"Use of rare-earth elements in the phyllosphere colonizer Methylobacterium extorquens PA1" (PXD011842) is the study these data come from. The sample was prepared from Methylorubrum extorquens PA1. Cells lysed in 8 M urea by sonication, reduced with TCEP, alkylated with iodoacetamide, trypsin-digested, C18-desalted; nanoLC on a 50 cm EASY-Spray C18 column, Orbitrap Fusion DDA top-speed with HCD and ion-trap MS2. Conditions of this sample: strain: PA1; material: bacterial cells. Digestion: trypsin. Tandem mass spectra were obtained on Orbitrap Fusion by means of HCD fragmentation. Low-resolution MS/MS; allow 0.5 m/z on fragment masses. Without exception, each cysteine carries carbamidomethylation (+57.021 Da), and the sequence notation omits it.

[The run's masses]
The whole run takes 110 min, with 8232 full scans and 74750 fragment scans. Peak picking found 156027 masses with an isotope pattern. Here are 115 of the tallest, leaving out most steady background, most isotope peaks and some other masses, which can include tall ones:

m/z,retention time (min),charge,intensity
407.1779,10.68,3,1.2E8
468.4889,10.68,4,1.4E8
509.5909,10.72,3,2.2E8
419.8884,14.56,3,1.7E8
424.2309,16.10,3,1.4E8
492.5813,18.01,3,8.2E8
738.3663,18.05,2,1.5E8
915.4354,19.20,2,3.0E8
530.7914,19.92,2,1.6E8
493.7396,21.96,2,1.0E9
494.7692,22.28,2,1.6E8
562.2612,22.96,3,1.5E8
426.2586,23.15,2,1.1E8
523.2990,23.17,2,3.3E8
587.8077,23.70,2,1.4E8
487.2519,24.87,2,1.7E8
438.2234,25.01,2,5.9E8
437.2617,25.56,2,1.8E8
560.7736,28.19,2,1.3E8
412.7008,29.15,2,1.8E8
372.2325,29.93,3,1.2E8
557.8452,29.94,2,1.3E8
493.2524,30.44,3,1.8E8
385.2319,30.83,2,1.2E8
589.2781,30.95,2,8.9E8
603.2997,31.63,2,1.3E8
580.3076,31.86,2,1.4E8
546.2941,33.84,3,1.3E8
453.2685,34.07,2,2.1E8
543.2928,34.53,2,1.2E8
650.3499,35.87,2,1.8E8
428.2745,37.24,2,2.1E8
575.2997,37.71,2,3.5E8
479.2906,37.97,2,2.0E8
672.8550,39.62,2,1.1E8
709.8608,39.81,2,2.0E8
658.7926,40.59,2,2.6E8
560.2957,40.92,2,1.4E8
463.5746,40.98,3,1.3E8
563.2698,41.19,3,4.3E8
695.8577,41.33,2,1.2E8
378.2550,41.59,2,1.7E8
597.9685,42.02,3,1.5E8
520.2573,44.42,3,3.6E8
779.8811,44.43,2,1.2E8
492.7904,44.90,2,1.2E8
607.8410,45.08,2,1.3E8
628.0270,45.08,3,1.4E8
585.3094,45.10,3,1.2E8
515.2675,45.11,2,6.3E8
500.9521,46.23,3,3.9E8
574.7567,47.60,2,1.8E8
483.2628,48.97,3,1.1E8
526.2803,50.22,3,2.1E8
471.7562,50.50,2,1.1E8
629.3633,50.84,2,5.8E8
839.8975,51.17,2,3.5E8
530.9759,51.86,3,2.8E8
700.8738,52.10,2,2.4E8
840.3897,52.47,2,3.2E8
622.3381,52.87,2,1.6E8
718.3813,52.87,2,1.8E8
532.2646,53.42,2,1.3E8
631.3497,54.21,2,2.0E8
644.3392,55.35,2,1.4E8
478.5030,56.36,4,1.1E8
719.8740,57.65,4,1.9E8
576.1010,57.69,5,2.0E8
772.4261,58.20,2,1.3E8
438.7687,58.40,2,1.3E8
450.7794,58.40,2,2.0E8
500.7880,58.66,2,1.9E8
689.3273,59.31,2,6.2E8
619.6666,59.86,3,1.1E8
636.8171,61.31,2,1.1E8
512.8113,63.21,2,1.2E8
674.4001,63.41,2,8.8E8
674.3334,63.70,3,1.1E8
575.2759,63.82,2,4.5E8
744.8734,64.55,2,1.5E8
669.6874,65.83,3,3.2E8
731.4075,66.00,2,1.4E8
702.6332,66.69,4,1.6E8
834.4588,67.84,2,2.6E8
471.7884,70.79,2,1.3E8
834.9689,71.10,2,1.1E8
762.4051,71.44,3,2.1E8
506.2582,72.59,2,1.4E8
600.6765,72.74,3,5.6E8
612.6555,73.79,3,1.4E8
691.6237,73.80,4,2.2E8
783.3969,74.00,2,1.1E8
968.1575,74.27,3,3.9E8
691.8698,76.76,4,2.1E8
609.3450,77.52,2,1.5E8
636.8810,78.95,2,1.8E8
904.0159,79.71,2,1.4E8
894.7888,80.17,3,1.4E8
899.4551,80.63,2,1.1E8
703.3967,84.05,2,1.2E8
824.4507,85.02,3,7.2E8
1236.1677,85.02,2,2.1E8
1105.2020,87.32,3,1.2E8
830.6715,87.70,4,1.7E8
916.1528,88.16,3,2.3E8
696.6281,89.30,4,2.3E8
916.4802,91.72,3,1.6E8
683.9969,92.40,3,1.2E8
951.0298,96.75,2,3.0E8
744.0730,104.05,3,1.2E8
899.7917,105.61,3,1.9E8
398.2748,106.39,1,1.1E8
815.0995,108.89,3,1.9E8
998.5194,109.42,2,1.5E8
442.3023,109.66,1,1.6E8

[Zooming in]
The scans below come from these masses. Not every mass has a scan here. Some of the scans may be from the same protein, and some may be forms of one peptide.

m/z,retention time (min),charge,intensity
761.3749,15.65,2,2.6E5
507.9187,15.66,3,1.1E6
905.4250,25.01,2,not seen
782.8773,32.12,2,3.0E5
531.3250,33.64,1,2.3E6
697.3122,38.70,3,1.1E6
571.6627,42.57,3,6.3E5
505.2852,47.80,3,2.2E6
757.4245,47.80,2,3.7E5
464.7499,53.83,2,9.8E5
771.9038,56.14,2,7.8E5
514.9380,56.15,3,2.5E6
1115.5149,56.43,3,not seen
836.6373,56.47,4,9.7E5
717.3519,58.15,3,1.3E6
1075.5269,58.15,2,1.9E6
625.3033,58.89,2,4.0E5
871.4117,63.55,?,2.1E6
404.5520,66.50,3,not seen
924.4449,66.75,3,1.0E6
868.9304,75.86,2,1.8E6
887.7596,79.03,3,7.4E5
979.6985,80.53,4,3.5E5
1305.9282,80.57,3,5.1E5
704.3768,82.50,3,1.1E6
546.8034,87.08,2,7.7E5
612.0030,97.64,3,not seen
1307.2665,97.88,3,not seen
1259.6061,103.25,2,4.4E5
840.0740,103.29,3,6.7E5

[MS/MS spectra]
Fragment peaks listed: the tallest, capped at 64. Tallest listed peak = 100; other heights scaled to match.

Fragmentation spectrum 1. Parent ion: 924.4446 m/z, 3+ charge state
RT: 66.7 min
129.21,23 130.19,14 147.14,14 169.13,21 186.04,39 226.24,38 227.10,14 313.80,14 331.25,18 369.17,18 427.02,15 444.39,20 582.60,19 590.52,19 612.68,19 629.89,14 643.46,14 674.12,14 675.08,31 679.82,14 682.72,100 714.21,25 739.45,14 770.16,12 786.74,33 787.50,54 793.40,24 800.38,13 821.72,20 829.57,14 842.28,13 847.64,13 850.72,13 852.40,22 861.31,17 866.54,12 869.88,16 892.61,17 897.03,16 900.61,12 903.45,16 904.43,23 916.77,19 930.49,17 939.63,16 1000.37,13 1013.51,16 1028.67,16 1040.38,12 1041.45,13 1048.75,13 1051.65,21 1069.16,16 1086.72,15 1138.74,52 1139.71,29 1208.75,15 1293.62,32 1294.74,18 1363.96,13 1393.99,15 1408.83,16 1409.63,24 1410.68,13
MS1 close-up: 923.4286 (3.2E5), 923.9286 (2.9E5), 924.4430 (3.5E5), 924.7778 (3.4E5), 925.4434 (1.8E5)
Match: GQYAGYRDEPGVDPQSETETFIALK [high]
Protein: Glucose-6-phosphate 1-dehydrogenase (zwf, A0AAX3WJQ7, Methylorubrum extorquens)
Peaks accounted for:
y1-H2O 129.21
y1 147.14
b2-NH3 169.13
b2 186.04
y3 or b3-H2O 331.25
y4 444.39
y12²⁺ 682.72
y7 821.72
b16²⁺ 861.31
y16²⁺ 866.54
b9 or b19²⁺ 1040.38
y9 1051.65
y10 1138.74
y10 iso1 1139.71
b12 or y23²⁺ 1293.62
y12 1363.96
b13 1408.83

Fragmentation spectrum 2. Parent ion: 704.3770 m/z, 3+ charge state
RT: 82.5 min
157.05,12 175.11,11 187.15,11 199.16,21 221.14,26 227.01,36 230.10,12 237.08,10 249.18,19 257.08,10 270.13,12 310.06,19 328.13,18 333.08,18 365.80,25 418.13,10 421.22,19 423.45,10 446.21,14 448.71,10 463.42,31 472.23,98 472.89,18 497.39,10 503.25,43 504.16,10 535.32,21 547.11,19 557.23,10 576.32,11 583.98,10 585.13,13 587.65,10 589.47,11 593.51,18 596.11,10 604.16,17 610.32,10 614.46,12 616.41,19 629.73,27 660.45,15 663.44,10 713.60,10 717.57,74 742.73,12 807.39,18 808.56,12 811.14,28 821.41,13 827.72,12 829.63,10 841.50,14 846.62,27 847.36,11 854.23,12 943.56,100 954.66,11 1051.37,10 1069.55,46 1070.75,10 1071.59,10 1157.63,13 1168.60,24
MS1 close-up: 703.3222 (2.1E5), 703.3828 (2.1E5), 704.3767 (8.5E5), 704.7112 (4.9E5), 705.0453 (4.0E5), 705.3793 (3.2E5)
Match: TFIDHVQIDVPETLGLGTR [high]
Protein: Glucose-6-phosphate 1-dehydrogenase (zwf, A0AAX3WJQ7, Methylorubrum extorquens)
Peaks accounted for:
y1 175.11
a2 221.14
b2 249.18
y3 333.08
b7²⁺ 421.22
y4 446.21
y9-H2O²⁺ 463.42
y9²⁺ 472.23
y5 503.25
y5 iso1 504.16
b9²⁺ 535.32
b10²⁺ 585.13
b5 614.46
y6 616.41
y7 717.57
b7 841.50
y8 846.62
y9 943.56
b8 954.66
b9 1069.55
y11 1157.63
b10 1168.60

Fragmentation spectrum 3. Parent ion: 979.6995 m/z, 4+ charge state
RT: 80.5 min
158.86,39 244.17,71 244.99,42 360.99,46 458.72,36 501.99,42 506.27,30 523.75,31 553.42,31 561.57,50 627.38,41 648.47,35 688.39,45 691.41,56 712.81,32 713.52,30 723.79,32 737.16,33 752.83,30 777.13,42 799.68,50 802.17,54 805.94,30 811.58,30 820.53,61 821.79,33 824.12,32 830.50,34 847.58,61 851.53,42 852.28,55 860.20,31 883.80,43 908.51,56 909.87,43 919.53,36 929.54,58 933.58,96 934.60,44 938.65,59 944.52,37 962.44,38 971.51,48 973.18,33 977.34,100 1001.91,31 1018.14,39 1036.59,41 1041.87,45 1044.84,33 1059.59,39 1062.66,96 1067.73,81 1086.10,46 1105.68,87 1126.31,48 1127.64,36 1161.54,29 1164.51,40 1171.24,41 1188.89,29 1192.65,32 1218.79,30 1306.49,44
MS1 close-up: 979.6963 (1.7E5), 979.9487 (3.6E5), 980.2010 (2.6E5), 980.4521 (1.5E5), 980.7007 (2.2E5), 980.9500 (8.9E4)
Match: QGIQNFSADEADEVAGKDPDYSSADLSTAIEQGDFPK [fairly high]
Protein: catalase (BK022_03485, A0A1S1P8Z5, Methylorubrum extorquens)
Peaks accounted for:
y2 244.17
y4 506.27
b6 688.39
y6 691.41
y7 820.53
y8 933.58
y8 iso1 934.60
b18²⁺ 938.65
b20²⁺ 1044.84
y10 1105.68
b11 1161.54
y22²⁺ 1171.24
y11 1192.65

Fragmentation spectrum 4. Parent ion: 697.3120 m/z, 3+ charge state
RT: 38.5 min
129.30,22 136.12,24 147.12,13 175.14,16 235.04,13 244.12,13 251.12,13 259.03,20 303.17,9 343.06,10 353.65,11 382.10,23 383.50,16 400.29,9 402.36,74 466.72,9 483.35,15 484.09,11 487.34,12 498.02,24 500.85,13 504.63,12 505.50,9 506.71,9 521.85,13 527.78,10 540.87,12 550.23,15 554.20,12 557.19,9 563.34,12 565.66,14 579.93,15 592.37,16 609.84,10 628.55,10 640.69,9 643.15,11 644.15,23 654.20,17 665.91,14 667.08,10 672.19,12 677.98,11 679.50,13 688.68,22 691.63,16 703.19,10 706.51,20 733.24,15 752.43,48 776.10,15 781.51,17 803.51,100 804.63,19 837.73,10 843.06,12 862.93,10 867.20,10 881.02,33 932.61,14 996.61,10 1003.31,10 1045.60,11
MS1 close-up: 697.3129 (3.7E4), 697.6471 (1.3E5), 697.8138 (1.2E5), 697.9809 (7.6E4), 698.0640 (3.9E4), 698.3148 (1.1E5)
Match: TDGNHGAQVDYEPNSFGGPK [high]
Protein: catalase (BK022_03485, A0A1S1P8Z5, Methylorubrum extorquens)
Peaks accounted for:
imm. Y 136.12
y1 147.12
y8²⁺ 402.36
b11²⁺ 579.93
y6 592.37
precursor-H2O³⁺ 691.63
y7 706.51
b8 781.51
y8 803.51
y8 iso1 804.63
b16²⁺ 867.20
y9 932.61

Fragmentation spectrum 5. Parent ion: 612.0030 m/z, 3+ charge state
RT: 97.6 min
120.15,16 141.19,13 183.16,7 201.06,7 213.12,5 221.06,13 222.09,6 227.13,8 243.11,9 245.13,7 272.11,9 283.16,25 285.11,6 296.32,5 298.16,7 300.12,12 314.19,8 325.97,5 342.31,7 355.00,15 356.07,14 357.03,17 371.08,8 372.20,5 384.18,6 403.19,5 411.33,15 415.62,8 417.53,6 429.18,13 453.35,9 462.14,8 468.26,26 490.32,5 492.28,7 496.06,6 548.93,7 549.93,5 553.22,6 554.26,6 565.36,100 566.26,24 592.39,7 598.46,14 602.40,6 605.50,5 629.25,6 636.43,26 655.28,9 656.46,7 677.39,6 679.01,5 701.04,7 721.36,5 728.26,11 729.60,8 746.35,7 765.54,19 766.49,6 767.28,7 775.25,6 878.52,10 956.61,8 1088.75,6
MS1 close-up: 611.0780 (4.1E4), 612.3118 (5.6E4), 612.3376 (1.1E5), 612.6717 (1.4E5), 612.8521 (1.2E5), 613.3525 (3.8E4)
Match: LWEVSMPLLEAPPPVR [high]
Protein: Glucose-6-phosphate 1-dehydrogenase (zwf, A0AAX3WJQ7, Methylorubrum extorquens)
Peaks accounted for:
a2 272.11
y5²⁺ or b2-NH3 283.16
b2 300.12
b3 429.18
y4 468.26
y5 565.36
y5 iso1 566.26
y6 636.43
b6-H2O 728.26
b6 746.35
y7 765.54
y7 iso1 766.49
y8 878.52
b8 956.61
y10 1088.75

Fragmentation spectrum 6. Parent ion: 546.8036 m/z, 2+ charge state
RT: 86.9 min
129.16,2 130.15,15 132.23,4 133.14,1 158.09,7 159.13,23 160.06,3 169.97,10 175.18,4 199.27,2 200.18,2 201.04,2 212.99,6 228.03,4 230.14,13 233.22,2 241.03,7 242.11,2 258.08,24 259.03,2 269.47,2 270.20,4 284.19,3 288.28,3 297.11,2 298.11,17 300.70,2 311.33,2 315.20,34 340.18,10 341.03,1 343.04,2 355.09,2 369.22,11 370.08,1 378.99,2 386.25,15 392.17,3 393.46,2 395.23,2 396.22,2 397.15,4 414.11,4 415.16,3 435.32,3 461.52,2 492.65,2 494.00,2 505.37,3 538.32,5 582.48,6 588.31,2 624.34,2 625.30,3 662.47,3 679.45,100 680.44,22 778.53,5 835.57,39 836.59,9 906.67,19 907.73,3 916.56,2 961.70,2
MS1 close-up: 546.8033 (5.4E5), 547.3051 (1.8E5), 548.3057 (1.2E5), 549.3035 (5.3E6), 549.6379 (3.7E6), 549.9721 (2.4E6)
Match: WAGVPFFLR [high]
Protein: Glucose-6-phosphate 1-dehydrogenase (zwf, A0AAX3WJQ7, Methylorubrum extorquens)
Peaks accounted for:
y1-NH3 158.09
y1 175.18
a2 230.14
b2 258.08
y2-H2O 270.20
y2 288.28
b3-NH3 298.11
b3 315.20
y5²⁺ 340.18
a4 386.25
b4-H2O 396.22
b4 414.11
y3 435.32
y4 582.48
y5-NH3 662.47
y5 679.45
y5 iso1 680.44
y6 778.53
y7 835.57
y7 iso1 836.59
y8 906.67
y8 iso1 907.73

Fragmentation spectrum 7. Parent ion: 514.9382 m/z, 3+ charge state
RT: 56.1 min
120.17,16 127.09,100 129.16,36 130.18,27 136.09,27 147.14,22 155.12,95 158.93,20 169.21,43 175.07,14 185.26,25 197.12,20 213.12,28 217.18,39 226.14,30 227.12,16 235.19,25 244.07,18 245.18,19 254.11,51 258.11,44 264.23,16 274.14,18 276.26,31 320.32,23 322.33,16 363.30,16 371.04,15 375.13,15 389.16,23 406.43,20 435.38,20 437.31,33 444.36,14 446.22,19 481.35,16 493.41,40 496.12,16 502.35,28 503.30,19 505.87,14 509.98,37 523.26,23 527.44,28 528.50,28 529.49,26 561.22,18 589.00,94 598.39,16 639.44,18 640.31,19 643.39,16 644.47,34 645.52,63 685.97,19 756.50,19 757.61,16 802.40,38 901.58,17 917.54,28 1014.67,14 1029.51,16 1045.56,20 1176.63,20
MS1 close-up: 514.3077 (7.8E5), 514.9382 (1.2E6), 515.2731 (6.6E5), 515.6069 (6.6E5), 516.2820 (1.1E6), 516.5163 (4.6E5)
Match: GPVLMQDYHLIEK [high]
Protein: catalase (BK022_03485, A0A1S1P8Z5, Methylorubrum extorquens)
Peaks accounted for:
a2 127.09
y1-H2O 129.16
imm. Y 136.09
y1 147.14
b2 155.12
a3 226.14
b3 254.11
y2 276.26
y5²⁺ 320.32
y3 389.16
y12³⁺ 496.12
y4 502.35
y8²⁺ 523.26
y9²⁺ 589.00
y5 639.44
y10²⁺ 645.52
y6 802.40
y7 917.54
y8 1045.56
y9 1176.63

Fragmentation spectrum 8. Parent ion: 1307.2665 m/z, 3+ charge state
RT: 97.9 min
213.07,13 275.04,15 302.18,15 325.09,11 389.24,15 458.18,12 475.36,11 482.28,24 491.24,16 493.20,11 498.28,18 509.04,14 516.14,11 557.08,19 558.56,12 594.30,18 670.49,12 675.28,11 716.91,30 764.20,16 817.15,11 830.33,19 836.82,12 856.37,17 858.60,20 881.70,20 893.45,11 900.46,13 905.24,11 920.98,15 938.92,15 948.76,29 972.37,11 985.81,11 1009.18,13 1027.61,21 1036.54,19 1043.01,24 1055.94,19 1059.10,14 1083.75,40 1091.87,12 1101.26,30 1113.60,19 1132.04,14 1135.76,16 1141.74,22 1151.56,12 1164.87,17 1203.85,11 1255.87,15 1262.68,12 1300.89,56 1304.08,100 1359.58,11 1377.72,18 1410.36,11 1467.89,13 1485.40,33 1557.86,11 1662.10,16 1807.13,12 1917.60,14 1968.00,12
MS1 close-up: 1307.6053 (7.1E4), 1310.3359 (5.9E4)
Match: no reliable match

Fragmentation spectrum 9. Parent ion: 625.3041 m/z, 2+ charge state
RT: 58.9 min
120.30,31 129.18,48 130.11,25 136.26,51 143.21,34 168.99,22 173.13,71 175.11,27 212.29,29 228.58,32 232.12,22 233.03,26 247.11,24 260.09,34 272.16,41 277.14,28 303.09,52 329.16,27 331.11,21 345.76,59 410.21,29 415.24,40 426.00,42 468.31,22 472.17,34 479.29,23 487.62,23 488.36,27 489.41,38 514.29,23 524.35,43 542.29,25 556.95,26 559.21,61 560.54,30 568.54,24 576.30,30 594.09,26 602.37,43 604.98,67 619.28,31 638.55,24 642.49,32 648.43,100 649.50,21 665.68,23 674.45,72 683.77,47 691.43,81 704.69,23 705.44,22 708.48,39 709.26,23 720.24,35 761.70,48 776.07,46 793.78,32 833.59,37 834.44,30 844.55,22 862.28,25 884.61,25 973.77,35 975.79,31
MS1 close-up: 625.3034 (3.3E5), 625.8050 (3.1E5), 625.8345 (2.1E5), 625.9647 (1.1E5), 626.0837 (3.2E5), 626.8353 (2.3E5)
Match: no confident match

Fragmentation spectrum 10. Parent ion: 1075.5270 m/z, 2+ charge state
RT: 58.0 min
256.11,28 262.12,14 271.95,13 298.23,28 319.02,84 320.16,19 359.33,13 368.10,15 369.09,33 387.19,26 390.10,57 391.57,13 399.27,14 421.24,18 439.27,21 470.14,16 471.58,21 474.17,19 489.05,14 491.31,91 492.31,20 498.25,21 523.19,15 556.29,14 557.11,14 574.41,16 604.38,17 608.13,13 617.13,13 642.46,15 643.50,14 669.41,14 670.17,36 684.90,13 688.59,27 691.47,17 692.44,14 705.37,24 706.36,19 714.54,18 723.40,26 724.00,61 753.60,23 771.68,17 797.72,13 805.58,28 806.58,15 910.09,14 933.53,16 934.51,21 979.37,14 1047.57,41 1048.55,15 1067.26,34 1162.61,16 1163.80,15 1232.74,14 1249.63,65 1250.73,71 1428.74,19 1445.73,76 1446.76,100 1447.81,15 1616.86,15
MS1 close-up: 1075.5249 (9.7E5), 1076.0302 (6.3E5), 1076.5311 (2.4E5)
Match: LTTAFGNPVSDNQNSLTAGSR [high]
Protein: catalase (BK022_03485, A0A1S1P8Z5, Methylorubrum extorquens)
Peaks accounted for:
y2 262.12
b3-H2O 298.23
y3 319.02
a4 359.33
b4 387.19
y4 390.10
y5-NH3 474.17
y5 491.31
y5 iso1 492.31
y6 604.38
y7 691.47
b7 705.37
y14-H2O²⁺ 714.54
y14²⁺ 723.40
y8 805.58
y8 iso1 806.58
y9 933.53
y10 1047.57
y10 iso1 1048.55
y11 1162.61
y12 1249.63
y14-NH3 1428.74
y14 1445.73
y16 1616.86

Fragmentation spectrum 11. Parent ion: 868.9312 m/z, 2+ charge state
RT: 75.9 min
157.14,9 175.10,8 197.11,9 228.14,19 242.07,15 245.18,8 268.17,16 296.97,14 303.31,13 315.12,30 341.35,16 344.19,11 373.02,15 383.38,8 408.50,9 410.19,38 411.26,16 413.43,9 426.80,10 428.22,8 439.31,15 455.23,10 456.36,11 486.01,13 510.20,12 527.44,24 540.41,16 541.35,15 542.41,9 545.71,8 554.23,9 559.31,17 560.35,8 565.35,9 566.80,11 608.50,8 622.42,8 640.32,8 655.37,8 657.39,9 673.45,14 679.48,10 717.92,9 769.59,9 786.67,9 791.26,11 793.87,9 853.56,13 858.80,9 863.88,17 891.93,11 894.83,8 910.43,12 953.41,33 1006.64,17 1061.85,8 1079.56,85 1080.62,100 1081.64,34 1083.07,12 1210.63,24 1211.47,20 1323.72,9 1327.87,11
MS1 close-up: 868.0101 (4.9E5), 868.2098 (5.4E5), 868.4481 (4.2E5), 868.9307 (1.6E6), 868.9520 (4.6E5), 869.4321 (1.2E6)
Match: VSVQLMPELDADTYR [high]
Protein: catalase (BK022_03485, A0A1S1P8Z5, Methylorubrum extorquens)
Peaks accounted for:
y1-H2O 157.14
y1 175.10
b3-H2O 268.17
y3 439.31
b5 527.44
y9²⁺ 540.41
y4 554.23
y7 853.56
y9 1079.56
y10 1210.63
y10 iso1 1211.47
y11 1323.72

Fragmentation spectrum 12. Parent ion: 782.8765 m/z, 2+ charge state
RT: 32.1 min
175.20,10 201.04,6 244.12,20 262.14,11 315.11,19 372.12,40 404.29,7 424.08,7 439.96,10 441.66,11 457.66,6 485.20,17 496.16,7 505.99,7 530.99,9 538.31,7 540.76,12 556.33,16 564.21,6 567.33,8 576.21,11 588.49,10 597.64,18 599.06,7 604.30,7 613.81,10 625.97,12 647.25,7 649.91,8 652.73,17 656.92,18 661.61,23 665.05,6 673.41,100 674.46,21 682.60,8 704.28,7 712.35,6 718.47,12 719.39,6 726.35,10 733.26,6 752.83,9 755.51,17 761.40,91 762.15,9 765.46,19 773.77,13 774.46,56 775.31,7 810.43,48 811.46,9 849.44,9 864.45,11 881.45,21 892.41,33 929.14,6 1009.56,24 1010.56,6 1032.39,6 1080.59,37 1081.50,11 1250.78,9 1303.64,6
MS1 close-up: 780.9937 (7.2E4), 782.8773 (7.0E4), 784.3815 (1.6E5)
Match: (carb)-AEAGLAQAHPGQESR [fairly high]
Protein: Glucose-6-phosphate 1-dehydrogenase (zwf, A0AAX3WJQ7, Methylorubrum extorquens)
Peaks accounted for:
y1 175.20
b2 244.12
y2 262.14
b3 315.11
b4 372.12
b5 485.20
b6-H2O 538.31
y10²⁺ 540.76
b6 556.33
y5 576.21
y11²⁺ 597.64
y12²⁺ 625.97
y13²⁺ 661.61
y6 673.41
y6 iso1 674.46
y14²⁺ 726.35
b8 755.51
precursor-H2O²⁺ 773.77
y7 810.43
y7 iso1 811.46
y8-NH3 or a9 864.45
y8 881.45
b9 892.41
y9 1009.56
y9 iso1 1010.56
y10 1080.59
y10 iso1 1081.50
y12 1250.78

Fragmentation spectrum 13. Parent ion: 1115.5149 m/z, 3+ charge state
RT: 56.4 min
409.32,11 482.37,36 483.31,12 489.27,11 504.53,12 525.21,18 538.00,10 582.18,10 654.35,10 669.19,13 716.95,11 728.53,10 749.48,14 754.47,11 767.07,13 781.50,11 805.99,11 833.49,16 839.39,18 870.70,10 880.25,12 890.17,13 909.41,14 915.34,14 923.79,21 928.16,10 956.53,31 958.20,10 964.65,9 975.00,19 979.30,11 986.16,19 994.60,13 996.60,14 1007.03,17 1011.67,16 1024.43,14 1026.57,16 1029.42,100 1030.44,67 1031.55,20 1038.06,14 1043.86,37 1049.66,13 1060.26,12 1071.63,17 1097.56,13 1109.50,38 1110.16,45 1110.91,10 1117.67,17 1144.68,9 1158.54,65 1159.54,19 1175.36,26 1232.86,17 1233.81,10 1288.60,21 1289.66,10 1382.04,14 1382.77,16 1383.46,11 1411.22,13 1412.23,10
Match: TDGNHGAQVDYEPNSFGGPKQDPSFSEPPLR at M+1 [low]; alternatively TDGN(deam)HGAQVDYEPNSFGGPKQDPSFSEPPLR [very low]; alternatively TDGNHGAQ(deam)VDYEPNSFGGPKQDPSFSEPPLR [very low]
Protein: catalase (BK022_03485, A0A1S1P8Z5, Methylorubrum extorquens)
Peaks accounted for (top candidate):
y4 482.37
y4 iso1 483.31
b5 525.21
b6 582.18
y18³⁺ 654.35
b8 781.50
y16²⁺ or b9 880.25
y17²⁺ or b18²⁺ 923.79
y28³⁺ 1024.43
y9 or y19²⁺ 1029.42
precursor-H2O³⁺ 1109.50
y10 1144.68
b11 1158.54
b11 iso1 1159.54
y21²⁺ 1175.36
y22²⁺ 1232.86
y25²⁺ 1382.04
y12-H2O 1382.77

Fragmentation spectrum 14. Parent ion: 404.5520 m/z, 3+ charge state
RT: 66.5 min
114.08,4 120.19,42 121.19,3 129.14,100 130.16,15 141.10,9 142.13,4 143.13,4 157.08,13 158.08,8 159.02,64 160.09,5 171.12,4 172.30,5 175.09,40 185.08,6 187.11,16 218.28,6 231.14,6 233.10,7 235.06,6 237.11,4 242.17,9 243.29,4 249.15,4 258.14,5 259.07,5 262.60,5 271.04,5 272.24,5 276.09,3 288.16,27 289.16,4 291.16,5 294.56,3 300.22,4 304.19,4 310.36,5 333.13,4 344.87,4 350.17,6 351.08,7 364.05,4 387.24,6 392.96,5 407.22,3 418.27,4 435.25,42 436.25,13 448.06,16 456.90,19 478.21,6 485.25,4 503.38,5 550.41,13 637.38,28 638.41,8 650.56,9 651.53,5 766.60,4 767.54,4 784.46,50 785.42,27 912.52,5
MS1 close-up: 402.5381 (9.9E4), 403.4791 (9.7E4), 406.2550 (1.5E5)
Match: DAIKFSDFIR [high]
Protein: catalase (BK022_03485, A0A1S1P8Z5, Methylorubrum extorquens)
Peaks accounted for:
imm. F 120.19
y1-H2O 157.08
a2 159.02
y1 175.09
b2 187.11
y2 or b5²⁺ 288.16
b3 300.22
y6²⁺ 392.96
y3 435.25
y3 iso1 436.25
y7-H2O²⁺ 448.06
y7²⁺ 456.90
y4 550.41
y5 637.38
y5 iso1 638.41
y6 784.46
y6 iso1 785.42
y7 912.52

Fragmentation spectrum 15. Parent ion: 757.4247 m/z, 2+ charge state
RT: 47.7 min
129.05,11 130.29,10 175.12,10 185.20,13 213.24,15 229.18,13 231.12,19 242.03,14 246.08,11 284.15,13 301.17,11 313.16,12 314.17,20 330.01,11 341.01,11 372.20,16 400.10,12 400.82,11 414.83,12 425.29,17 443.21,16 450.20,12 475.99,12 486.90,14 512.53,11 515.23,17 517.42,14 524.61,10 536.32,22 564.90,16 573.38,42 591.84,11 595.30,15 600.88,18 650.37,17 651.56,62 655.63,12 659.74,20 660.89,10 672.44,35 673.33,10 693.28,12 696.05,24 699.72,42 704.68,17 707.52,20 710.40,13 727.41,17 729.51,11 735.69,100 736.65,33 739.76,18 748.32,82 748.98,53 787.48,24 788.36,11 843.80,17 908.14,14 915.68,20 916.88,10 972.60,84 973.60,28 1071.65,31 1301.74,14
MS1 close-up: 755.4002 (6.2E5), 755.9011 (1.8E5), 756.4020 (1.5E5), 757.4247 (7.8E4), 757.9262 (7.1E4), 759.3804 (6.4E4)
Match: VLTEVGKDVPMVAR [high]
Protein: catalase (BK022_03485, A0A1S1P8Z5, Methylorubrum extorquens)
Peaks accounted for:
y1 175.12
a2 185.20
b2 213.24
y2-NH3 229.18
y2 246.08
b3 314.17
b4-H2O 425.29
b4 443.21
y9²⁺ 486.90
y10²⁺ 536.32
y5 573.38
y11²⁺ 600.88
y12²⁺ 651.56
y6 672.44
y6 iso1 673.33
b7-NH3 710.40
b7 727.41
precursor-H2O²⁺ 748.32
y7 787.48
y7 iso1 788.36
y8 915.68
y9 972.60
y9 iso1 973.60
y10 1071.65
y12 1301.74

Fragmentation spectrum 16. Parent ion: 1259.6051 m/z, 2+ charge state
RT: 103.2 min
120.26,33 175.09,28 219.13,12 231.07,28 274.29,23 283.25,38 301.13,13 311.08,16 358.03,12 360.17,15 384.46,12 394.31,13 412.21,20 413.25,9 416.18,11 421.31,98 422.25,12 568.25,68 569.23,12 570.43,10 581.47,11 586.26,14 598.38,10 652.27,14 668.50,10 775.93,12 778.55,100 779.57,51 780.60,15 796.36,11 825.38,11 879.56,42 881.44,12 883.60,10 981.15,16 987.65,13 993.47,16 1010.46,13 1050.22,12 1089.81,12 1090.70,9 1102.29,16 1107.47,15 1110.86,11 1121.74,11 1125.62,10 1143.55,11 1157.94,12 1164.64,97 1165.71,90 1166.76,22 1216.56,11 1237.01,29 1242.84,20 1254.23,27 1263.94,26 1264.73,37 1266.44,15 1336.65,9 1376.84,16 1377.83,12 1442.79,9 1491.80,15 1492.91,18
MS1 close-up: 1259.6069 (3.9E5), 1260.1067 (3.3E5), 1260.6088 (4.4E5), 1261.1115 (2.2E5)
Match: FYTEEGNWDLVGNNTPIFFVR [high]
Protein: catalase (BK022_03485, A0A1S1P8Z5, Methylorubrum extorquens)
Peaks accounted for:
y1 175.09
y2 274.29
a2 283.25
b2 311.08
b3-H2O 394.31
b3 412.21
y3 421.31
y3 iso1 422.25
y4 568.25
y4 iso1 569.23
b5-H2O 652.27
y6 778.55
y6 iso1 779.57
y7 879.56
y8 993.47
b8-NH3 1010.46
y9 1107.47
b9-NH3 1125.62
y10 1164.64
y10 iso1 1165.71
y11 1263.94
b11-H2O 1336.65
y12 1376.84
y12 iso1 1377.83
y13 1491.80

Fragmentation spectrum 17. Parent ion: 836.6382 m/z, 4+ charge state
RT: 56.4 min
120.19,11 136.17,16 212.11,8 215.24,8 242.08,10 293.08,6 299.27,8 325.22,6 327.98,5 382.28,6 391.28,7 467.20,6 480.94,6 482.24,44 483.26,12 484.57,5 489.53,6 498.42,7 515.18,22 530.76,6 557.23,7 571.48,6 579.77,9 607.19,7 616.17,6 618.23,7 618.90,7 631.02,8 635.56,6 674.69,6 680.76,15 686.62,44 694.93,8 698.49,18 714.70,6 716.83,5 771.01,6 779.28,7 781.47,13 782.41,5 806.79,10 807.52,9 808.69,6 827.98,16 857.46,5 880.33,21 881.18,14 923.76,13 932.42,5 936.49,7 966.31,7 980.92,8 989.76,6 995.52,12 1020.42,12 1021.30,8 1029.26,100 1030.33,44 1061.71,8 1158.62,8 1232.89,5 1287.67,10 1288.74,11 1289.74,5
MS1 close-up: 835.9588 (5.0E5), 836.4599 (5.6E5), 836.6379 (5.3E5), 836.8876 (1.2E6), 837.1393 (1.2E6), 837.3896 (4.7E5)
Relative to scan 4, this peptide measures about 1253.61 Da heavier. Shared peaks include scan 4's b8 and b11²⁺. Moved by the same mass, divided by the ion's charge: that scan's y8²⁺ to 1029.26 (y19²⁺ here).
Match: TDGNHGAQVDYEPNSFGGPKQDPSFSEPPLR [fairly high]
Protein: catalase (BK022_03485, A0A1S1P8Z5, Methylorubrum extorquens)
Peaks accounted for:
imm. F 120.19
imm. Y 136.17
y4²⁺ 242.08
b8²⁺ 391.28
y4 482.24
y4 iso1 483.26
b10²⁺ 498.42
b11²⁺ 579.77
y19³⁺ 686.62
y6 698.49
b8 781.47
b8 iso1 782.41
y15²⁺ 806.79
y16²⁺ or b9 880.33
y17²⁺ 923.76
y8 932.42
b10 995.52
y19-H2O²⁺ or y19-NH3²⁺ 1020.42
y19²⁺ 1029.26
b11 1158.62
y22²⁺ 1232.89
b12 1287.67

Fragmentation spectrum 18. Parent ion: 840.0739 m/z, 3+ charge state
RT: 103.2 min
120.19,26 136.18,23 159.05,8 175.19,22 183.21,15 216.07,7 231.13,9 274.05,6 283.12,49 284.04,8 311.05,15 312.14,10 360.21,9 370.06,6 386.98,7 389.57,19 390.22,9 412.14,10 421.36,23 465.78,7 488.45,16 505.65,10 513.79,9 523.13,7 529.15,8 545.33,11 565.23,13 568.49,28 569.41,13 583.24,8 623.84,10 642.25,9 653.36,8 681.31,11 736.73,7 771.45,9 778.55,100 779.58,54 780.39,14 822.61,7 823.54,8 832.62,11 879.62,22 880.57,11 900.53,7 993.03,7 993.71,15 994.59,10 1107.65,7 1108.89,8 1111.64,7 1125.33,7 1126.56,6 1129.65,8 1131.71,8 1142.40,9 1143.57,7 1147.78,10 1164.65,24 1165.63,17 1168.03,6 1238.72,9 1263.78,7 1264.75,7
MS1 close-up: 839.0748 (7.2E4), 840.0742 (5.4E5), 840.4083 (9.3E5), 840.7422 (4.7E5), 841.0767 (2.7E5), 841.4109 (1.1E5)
Same neutral mass as scan 16, in a different charge state and at about the same time. The peaks in common include that scan's y3, y4, y6, y7, y8, y9, y10 and y11.
Match: FYTEEGNWDLVGNNTPIFFVR [high]
Protein: catalase (BK022_03485, A0A1S1P8Z5, Methylorubrum extorquens)
Peaks accounted for:
imm. F 120.19
imm. Y 136.18
imm. W 159.05
y1 175.19
a2 283.12
b3 412.14
y3 421.36
y4 568.49
y4 iso1 569.41
y10²⁺ 583.24
b5-NH3 653.36
y6 778.55
y6 iso1 779.58
b7-H2O 823.54
y7 879.62
y7 iso1 880.57
y8 993.71
y8 iso1 994.59
y9 1107.65
b9 1142.40
b9 iso1 1143.57
y10 1164.65
y10 iso1 1165.63
y11 1263.78
y11 iso1 1264.75

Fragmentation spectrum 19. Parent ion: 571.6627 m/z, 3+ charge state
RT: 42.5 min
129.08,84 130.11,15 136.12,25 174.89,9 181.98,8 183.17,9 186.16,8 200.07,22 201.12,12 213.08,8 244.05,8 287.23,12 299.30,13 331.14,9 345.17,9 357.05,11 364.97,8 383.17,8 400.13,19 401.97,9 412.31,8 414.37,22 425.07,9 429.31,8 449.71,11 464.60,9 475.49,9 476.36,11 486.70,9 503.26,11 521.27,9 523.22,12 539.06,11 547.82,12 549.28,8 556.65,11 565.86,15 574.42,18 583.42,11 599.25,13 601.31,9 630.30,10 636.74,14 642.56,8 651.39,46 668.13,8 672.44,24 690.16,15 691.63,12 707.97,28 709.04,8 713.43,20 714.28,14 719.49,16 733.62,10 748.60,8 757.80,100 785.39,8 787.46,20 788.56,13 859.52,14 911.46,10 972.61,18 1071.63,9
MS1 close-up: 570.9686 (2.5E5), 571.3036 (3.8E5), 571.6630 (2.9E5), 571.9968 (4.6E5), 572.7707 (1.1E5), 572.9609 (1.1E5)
Compared with scan 15, the neutral mass is about 199.13 Da heavier. Shared peaks include scan 15's y6, y7, y9, y9²⁺, y10 and y12²⁺. Shifted by that mass: that scan's b2 to 412.31 (b4 here).
Match: AKVLTEVGKDVPMVAR [high]
Protein: catalase (BK022_03485, A0A1S1P8Z5, Methylorubrum extorquens)
Peaks accounted for:
b2-NH3 183.17
y5²⁺ 287.23
b3 299.30
y3 345.17
b8²⁺ 400.13
b4 412.31
y4 476.36
y9²⁺ 486.70
b10²⁺ 521.27
precursor-H2O³⁺ 565.86
b6 or y12-H2O²⁺ 642.56
y12²⁺ 651.39
y6 672.44
y13²⁺ 707.97
y14-H2O²⁺ 748.60
y14²⁺ 757.80
y7 787.46
y9 972.61
y10 1071.63

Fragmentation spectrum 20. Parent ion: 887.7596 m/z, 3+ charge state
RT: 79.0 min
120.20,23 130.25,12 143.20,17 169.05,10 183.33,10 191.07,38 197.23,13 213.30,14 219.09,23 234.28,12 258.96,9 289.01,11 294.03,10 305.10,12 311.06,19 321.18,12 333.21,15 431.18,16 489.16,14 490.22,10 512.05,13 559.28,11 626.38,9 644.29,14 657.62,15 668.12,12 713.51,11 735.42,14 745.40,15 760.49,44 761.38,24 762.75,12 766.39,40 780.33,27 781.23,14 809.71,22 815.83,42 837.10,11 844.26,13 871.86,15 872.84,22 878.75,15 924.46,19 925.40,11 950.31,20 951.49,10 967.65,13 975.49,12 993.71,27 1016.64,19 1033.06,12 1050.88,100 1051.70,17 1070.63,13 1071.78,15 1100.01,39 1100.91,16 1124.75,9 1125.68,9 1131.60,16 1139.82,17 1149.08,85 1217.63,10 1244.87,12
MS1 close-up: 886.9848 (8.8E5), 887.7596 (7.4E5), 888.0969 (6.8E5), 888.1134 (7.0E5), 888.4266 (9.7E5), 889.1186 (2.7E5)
Match: SMFPVNSGVGAQGPDHLTFDLADASK [fairly high]
Protein: Glucose-6-phosphate 1-dehydrogenase (zwf, A0AAX3WJQ7, Methylorubrum extorquens)
Peaks accounted for:
imm. F 120.20
a2 191.07
b2 219.09
y2 234.28
y3 305.10
b7-H2O 745.40
y23³⁺ 766.39
y17²⁺ 871.86
y19²⁺ or y9-NH3 950.31
y9 967.65
y20²⁺ 993.71
y21²⁺ 1050.88
y22²⁺ 1100.01
y11 1217.63

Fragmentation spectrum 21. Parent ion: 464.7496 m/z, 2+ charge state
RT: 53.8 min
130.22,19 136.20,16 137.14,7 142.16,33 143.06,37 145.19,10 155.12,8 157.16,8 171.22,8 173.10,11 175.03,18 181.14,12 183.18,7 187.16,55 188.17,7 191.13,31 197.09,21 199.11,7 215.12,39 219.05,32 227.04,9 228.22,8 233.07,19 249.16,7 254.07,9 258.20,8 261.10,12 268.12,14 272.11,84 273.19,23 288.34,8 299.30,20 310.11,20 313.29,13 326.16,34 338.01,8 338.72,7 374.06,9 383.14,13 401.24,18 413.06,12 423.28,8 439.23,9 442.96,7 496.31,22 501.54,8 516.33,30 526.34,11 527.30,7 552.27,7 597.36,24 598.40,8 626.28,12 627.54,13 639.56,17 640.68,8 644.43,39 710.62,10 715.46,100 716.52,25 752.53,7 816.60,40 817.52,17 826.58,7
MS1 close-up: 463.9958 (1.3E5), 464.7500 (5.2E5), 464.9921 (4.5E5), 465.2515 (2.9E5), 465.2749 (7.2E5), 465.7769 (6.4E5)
Match: SMLPLDPR [very low]
Protein: Glucose-6-phosphate 1-dehydrogenase (zwf, A0AAX3WJQ7, Methylorubrum extorquens), if the peptide is right
Peaks accounted for:
y1-H2O 157.16
y1 175.03
a2 191.13
b2 219.05
y2-H2O 254.07
y2 272.11
y5²⁺ 299.30
y5 597.36
y5 iso1 598.40
y6 710.62

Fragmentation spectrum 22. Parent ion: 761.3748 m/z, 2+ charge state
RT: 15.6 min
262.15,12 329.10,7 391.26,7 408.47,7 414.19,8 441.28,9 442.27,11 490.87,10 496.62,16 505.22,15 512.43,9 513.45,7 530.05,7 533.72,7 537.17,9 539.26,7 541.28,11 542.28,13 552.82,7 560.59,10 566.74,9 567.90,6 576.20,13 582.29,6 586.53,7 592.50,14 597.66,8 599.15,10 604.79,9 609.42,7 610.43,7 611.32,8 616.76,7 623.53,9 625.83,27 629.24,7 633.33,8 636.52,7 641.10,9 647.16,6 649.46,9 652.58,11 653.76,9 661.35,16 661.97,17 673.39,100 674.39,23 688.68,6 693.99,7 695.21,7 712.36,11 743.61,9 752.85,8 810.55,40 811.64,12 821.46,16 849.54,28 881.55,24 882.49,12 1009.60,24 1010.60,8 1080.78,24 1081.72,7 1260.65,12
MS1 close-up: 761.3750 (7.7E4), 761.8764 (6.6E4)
Against scan 12, the neutral mass is about 43.00 Da lighter. Recurring here: scan 12's y6, y7, y8, y9, y10, y11²⁺, y12²⁺ and y13²⁺. Shifted by that mass: scan 12's b4 to 329.10, b5 to 442.27, b8 to 712.36, b9 to 849.54.
Match: AEAGLAQAHPGQESR [high]
Protein: Glucose-6-phosphate 1-dehydrogenase (zwf, A0AAX3WJQ7, Methylorubrum extorquens)
Peaks accounted for:
y2 262.15
b4 329.10
y3 391.26
a5 414.19
y8²⁺ 441.28
b5 442.27
y9²⁺ 505.22
y5 576.20
y11²⁺ 597.66
y12²⁺ 625.83
y13²⁺ 661.35
y6 673.39
y6 iso1 674.39
b8 712.36
y7 810.55
y7 iso1 811.64
b9 849.54
y8 881.55
y8 iso1 882.49
y9 1009.60
y9 iso1 1010.60
y10 1080.78
y10 iso1 1081.72
b13 1260.65

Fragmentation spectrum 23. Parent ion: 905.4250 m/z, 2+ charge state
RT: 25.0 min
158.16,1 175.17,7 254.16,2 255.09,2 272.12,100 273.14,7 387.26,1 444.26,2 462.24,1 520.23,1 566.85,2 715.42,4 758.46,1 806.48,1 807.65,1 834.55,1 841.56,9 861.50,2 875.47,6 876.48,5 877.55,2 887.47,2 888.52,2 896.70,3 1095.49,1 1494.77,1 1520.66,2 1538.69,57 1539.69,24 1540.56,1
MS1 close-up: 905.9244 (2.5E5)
Match: FSTVGGESGSADTARDPR [fairly high]
Protein: catalase (BK022_03485, A0A1S1P8Z5, Methylorubrum extorquens)
Peaks accounted for:
y1-NH3 158.16
y1 175.17
y2-H2O 254.16
y2 272.12
y3 387.26
y6 715.42
precursor-H2O²⁺ 896.70
b12 1095.49
b16-H2O 1520.66
b16 1538.69
b16 iso1 1539.69

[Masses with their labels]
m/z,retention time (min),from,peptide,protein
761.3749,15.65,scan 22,AEAGLAQAHPGQESR,zwf
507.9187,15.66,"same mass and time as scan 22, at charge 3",AEAGLAQAHPGQESR,zwf
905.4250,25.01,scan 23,FSTVGGESGSADTARDPR,catalase (A0A1S1P8Z5)
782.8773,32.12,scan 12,(carb)-AEAGLAQAHPGQESR,zwf
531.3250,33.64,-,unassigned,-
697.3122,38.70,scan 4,TDGNHGAQVDYEPNSFGGPK,catalase (A0A1S1P8Z5)
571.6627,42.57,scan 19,AKVLTEVGKDVPMVAR,catalase (A0A1S1P8Z5)
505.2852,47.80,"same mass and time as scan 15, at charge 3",VLTEVGKDVPMVAR,catalase (A0A1S1P8Z5)
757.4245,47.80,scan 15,VLTEVGKDVPMVAR,catalase (A0A1S1P8Z5)
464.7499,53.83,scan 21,SMLPLDPR (only a guess),"zwf, if the peptide is right"
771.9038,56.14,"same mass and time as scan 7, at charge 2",GPVLMQDYHLIEK,catalase (A0A1S1P8Z5)
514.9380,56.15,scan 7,GPVLMQDYHLIEK,catalase (A0A1S1P8Z5)
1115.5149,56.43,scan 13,TDGNHGAQVDYEPNSFGGPKQDPSFSEPPLR at M+1 (uncertain),catalase (A0A1S1P8Z5)
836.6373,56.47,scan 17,TDGNHGAQVDYEPNSFGGPKQDPSFSEPPLR,catalase (A0A1S1P8Z5)
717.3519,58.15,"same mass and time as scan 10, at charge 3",LTTAFGNPVSDNQNSLTAGSR,catalase (A0A1S1P8Z5)
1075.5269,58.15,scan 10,LTTAFGNPVSDNQNSLTAGSR,catalase (A0A1S1P8Z5)
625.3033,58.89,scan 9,unassigned,-
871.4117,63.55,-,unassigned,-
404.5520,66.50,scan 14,DAIKFSDFIR,catalase (A0A1S1P8Z5)
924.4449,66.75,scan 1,GQYAGYRDEPGVDPQSETETFIALK,zwf
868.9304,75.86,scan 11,VSVQLMPELDADTYR,catalase (A0A1S1P8Z5)
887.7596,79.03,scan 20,SMFPVNSGVGAQGPDHLTFDLADASK,zwf
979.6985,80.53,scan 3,QGIQNFSADEADEVAGKDPDYSSADLSTAIEQGDFPK,catalase (A0A1S1P8Z5)
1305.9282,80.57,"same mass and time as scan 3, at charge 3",QGIQNFSADEADEVAGKDPDYSSADLSTAIEQGDFPK,catalase (A0A1S1P8Z5)
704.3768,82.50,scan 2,TFIDHVQIDVPETLGLGTR,zwf
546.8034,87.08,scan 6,WAGVPFFLR,zwf
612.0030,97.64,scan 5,LWEVSMPLLEAPPPVR,zwf
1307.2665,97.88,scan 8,unassigned,-
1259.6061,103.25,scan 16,FYTEEGNWDLVGNNTPIFFVR,catalase (A0A1S1P8Z5)
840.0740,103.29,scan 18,FYTEEGNWDLVGNNTPIFFVR,catalase (A0A1S1P8Z5)

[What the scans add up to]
- Scans 1, 2, 5, 6, 12, 20 and 22: 6 peptides of Glucose-6-phosphate 1-dehydrogenase (zwf, A0AAX3WJQ7, Methylorubrum extorquens). These scans cover residues 117-131, 222-240, 300-324, 332-340, 362-387 and 449-464 of its 500 residues. Scan 21 may belong here too.
- Scans 3, 4, 7, 10, 11, 13, 14, 15, 16, 17, 18, 19 and 23: 11 peptides of catalase (BK022_03485, A0A1S1P8Z5, Methylorubrum extorquens). These scans cover residues 8-41, 78-111, 117-147, 221-257, 260-274 and 375-405 of its 490 residues.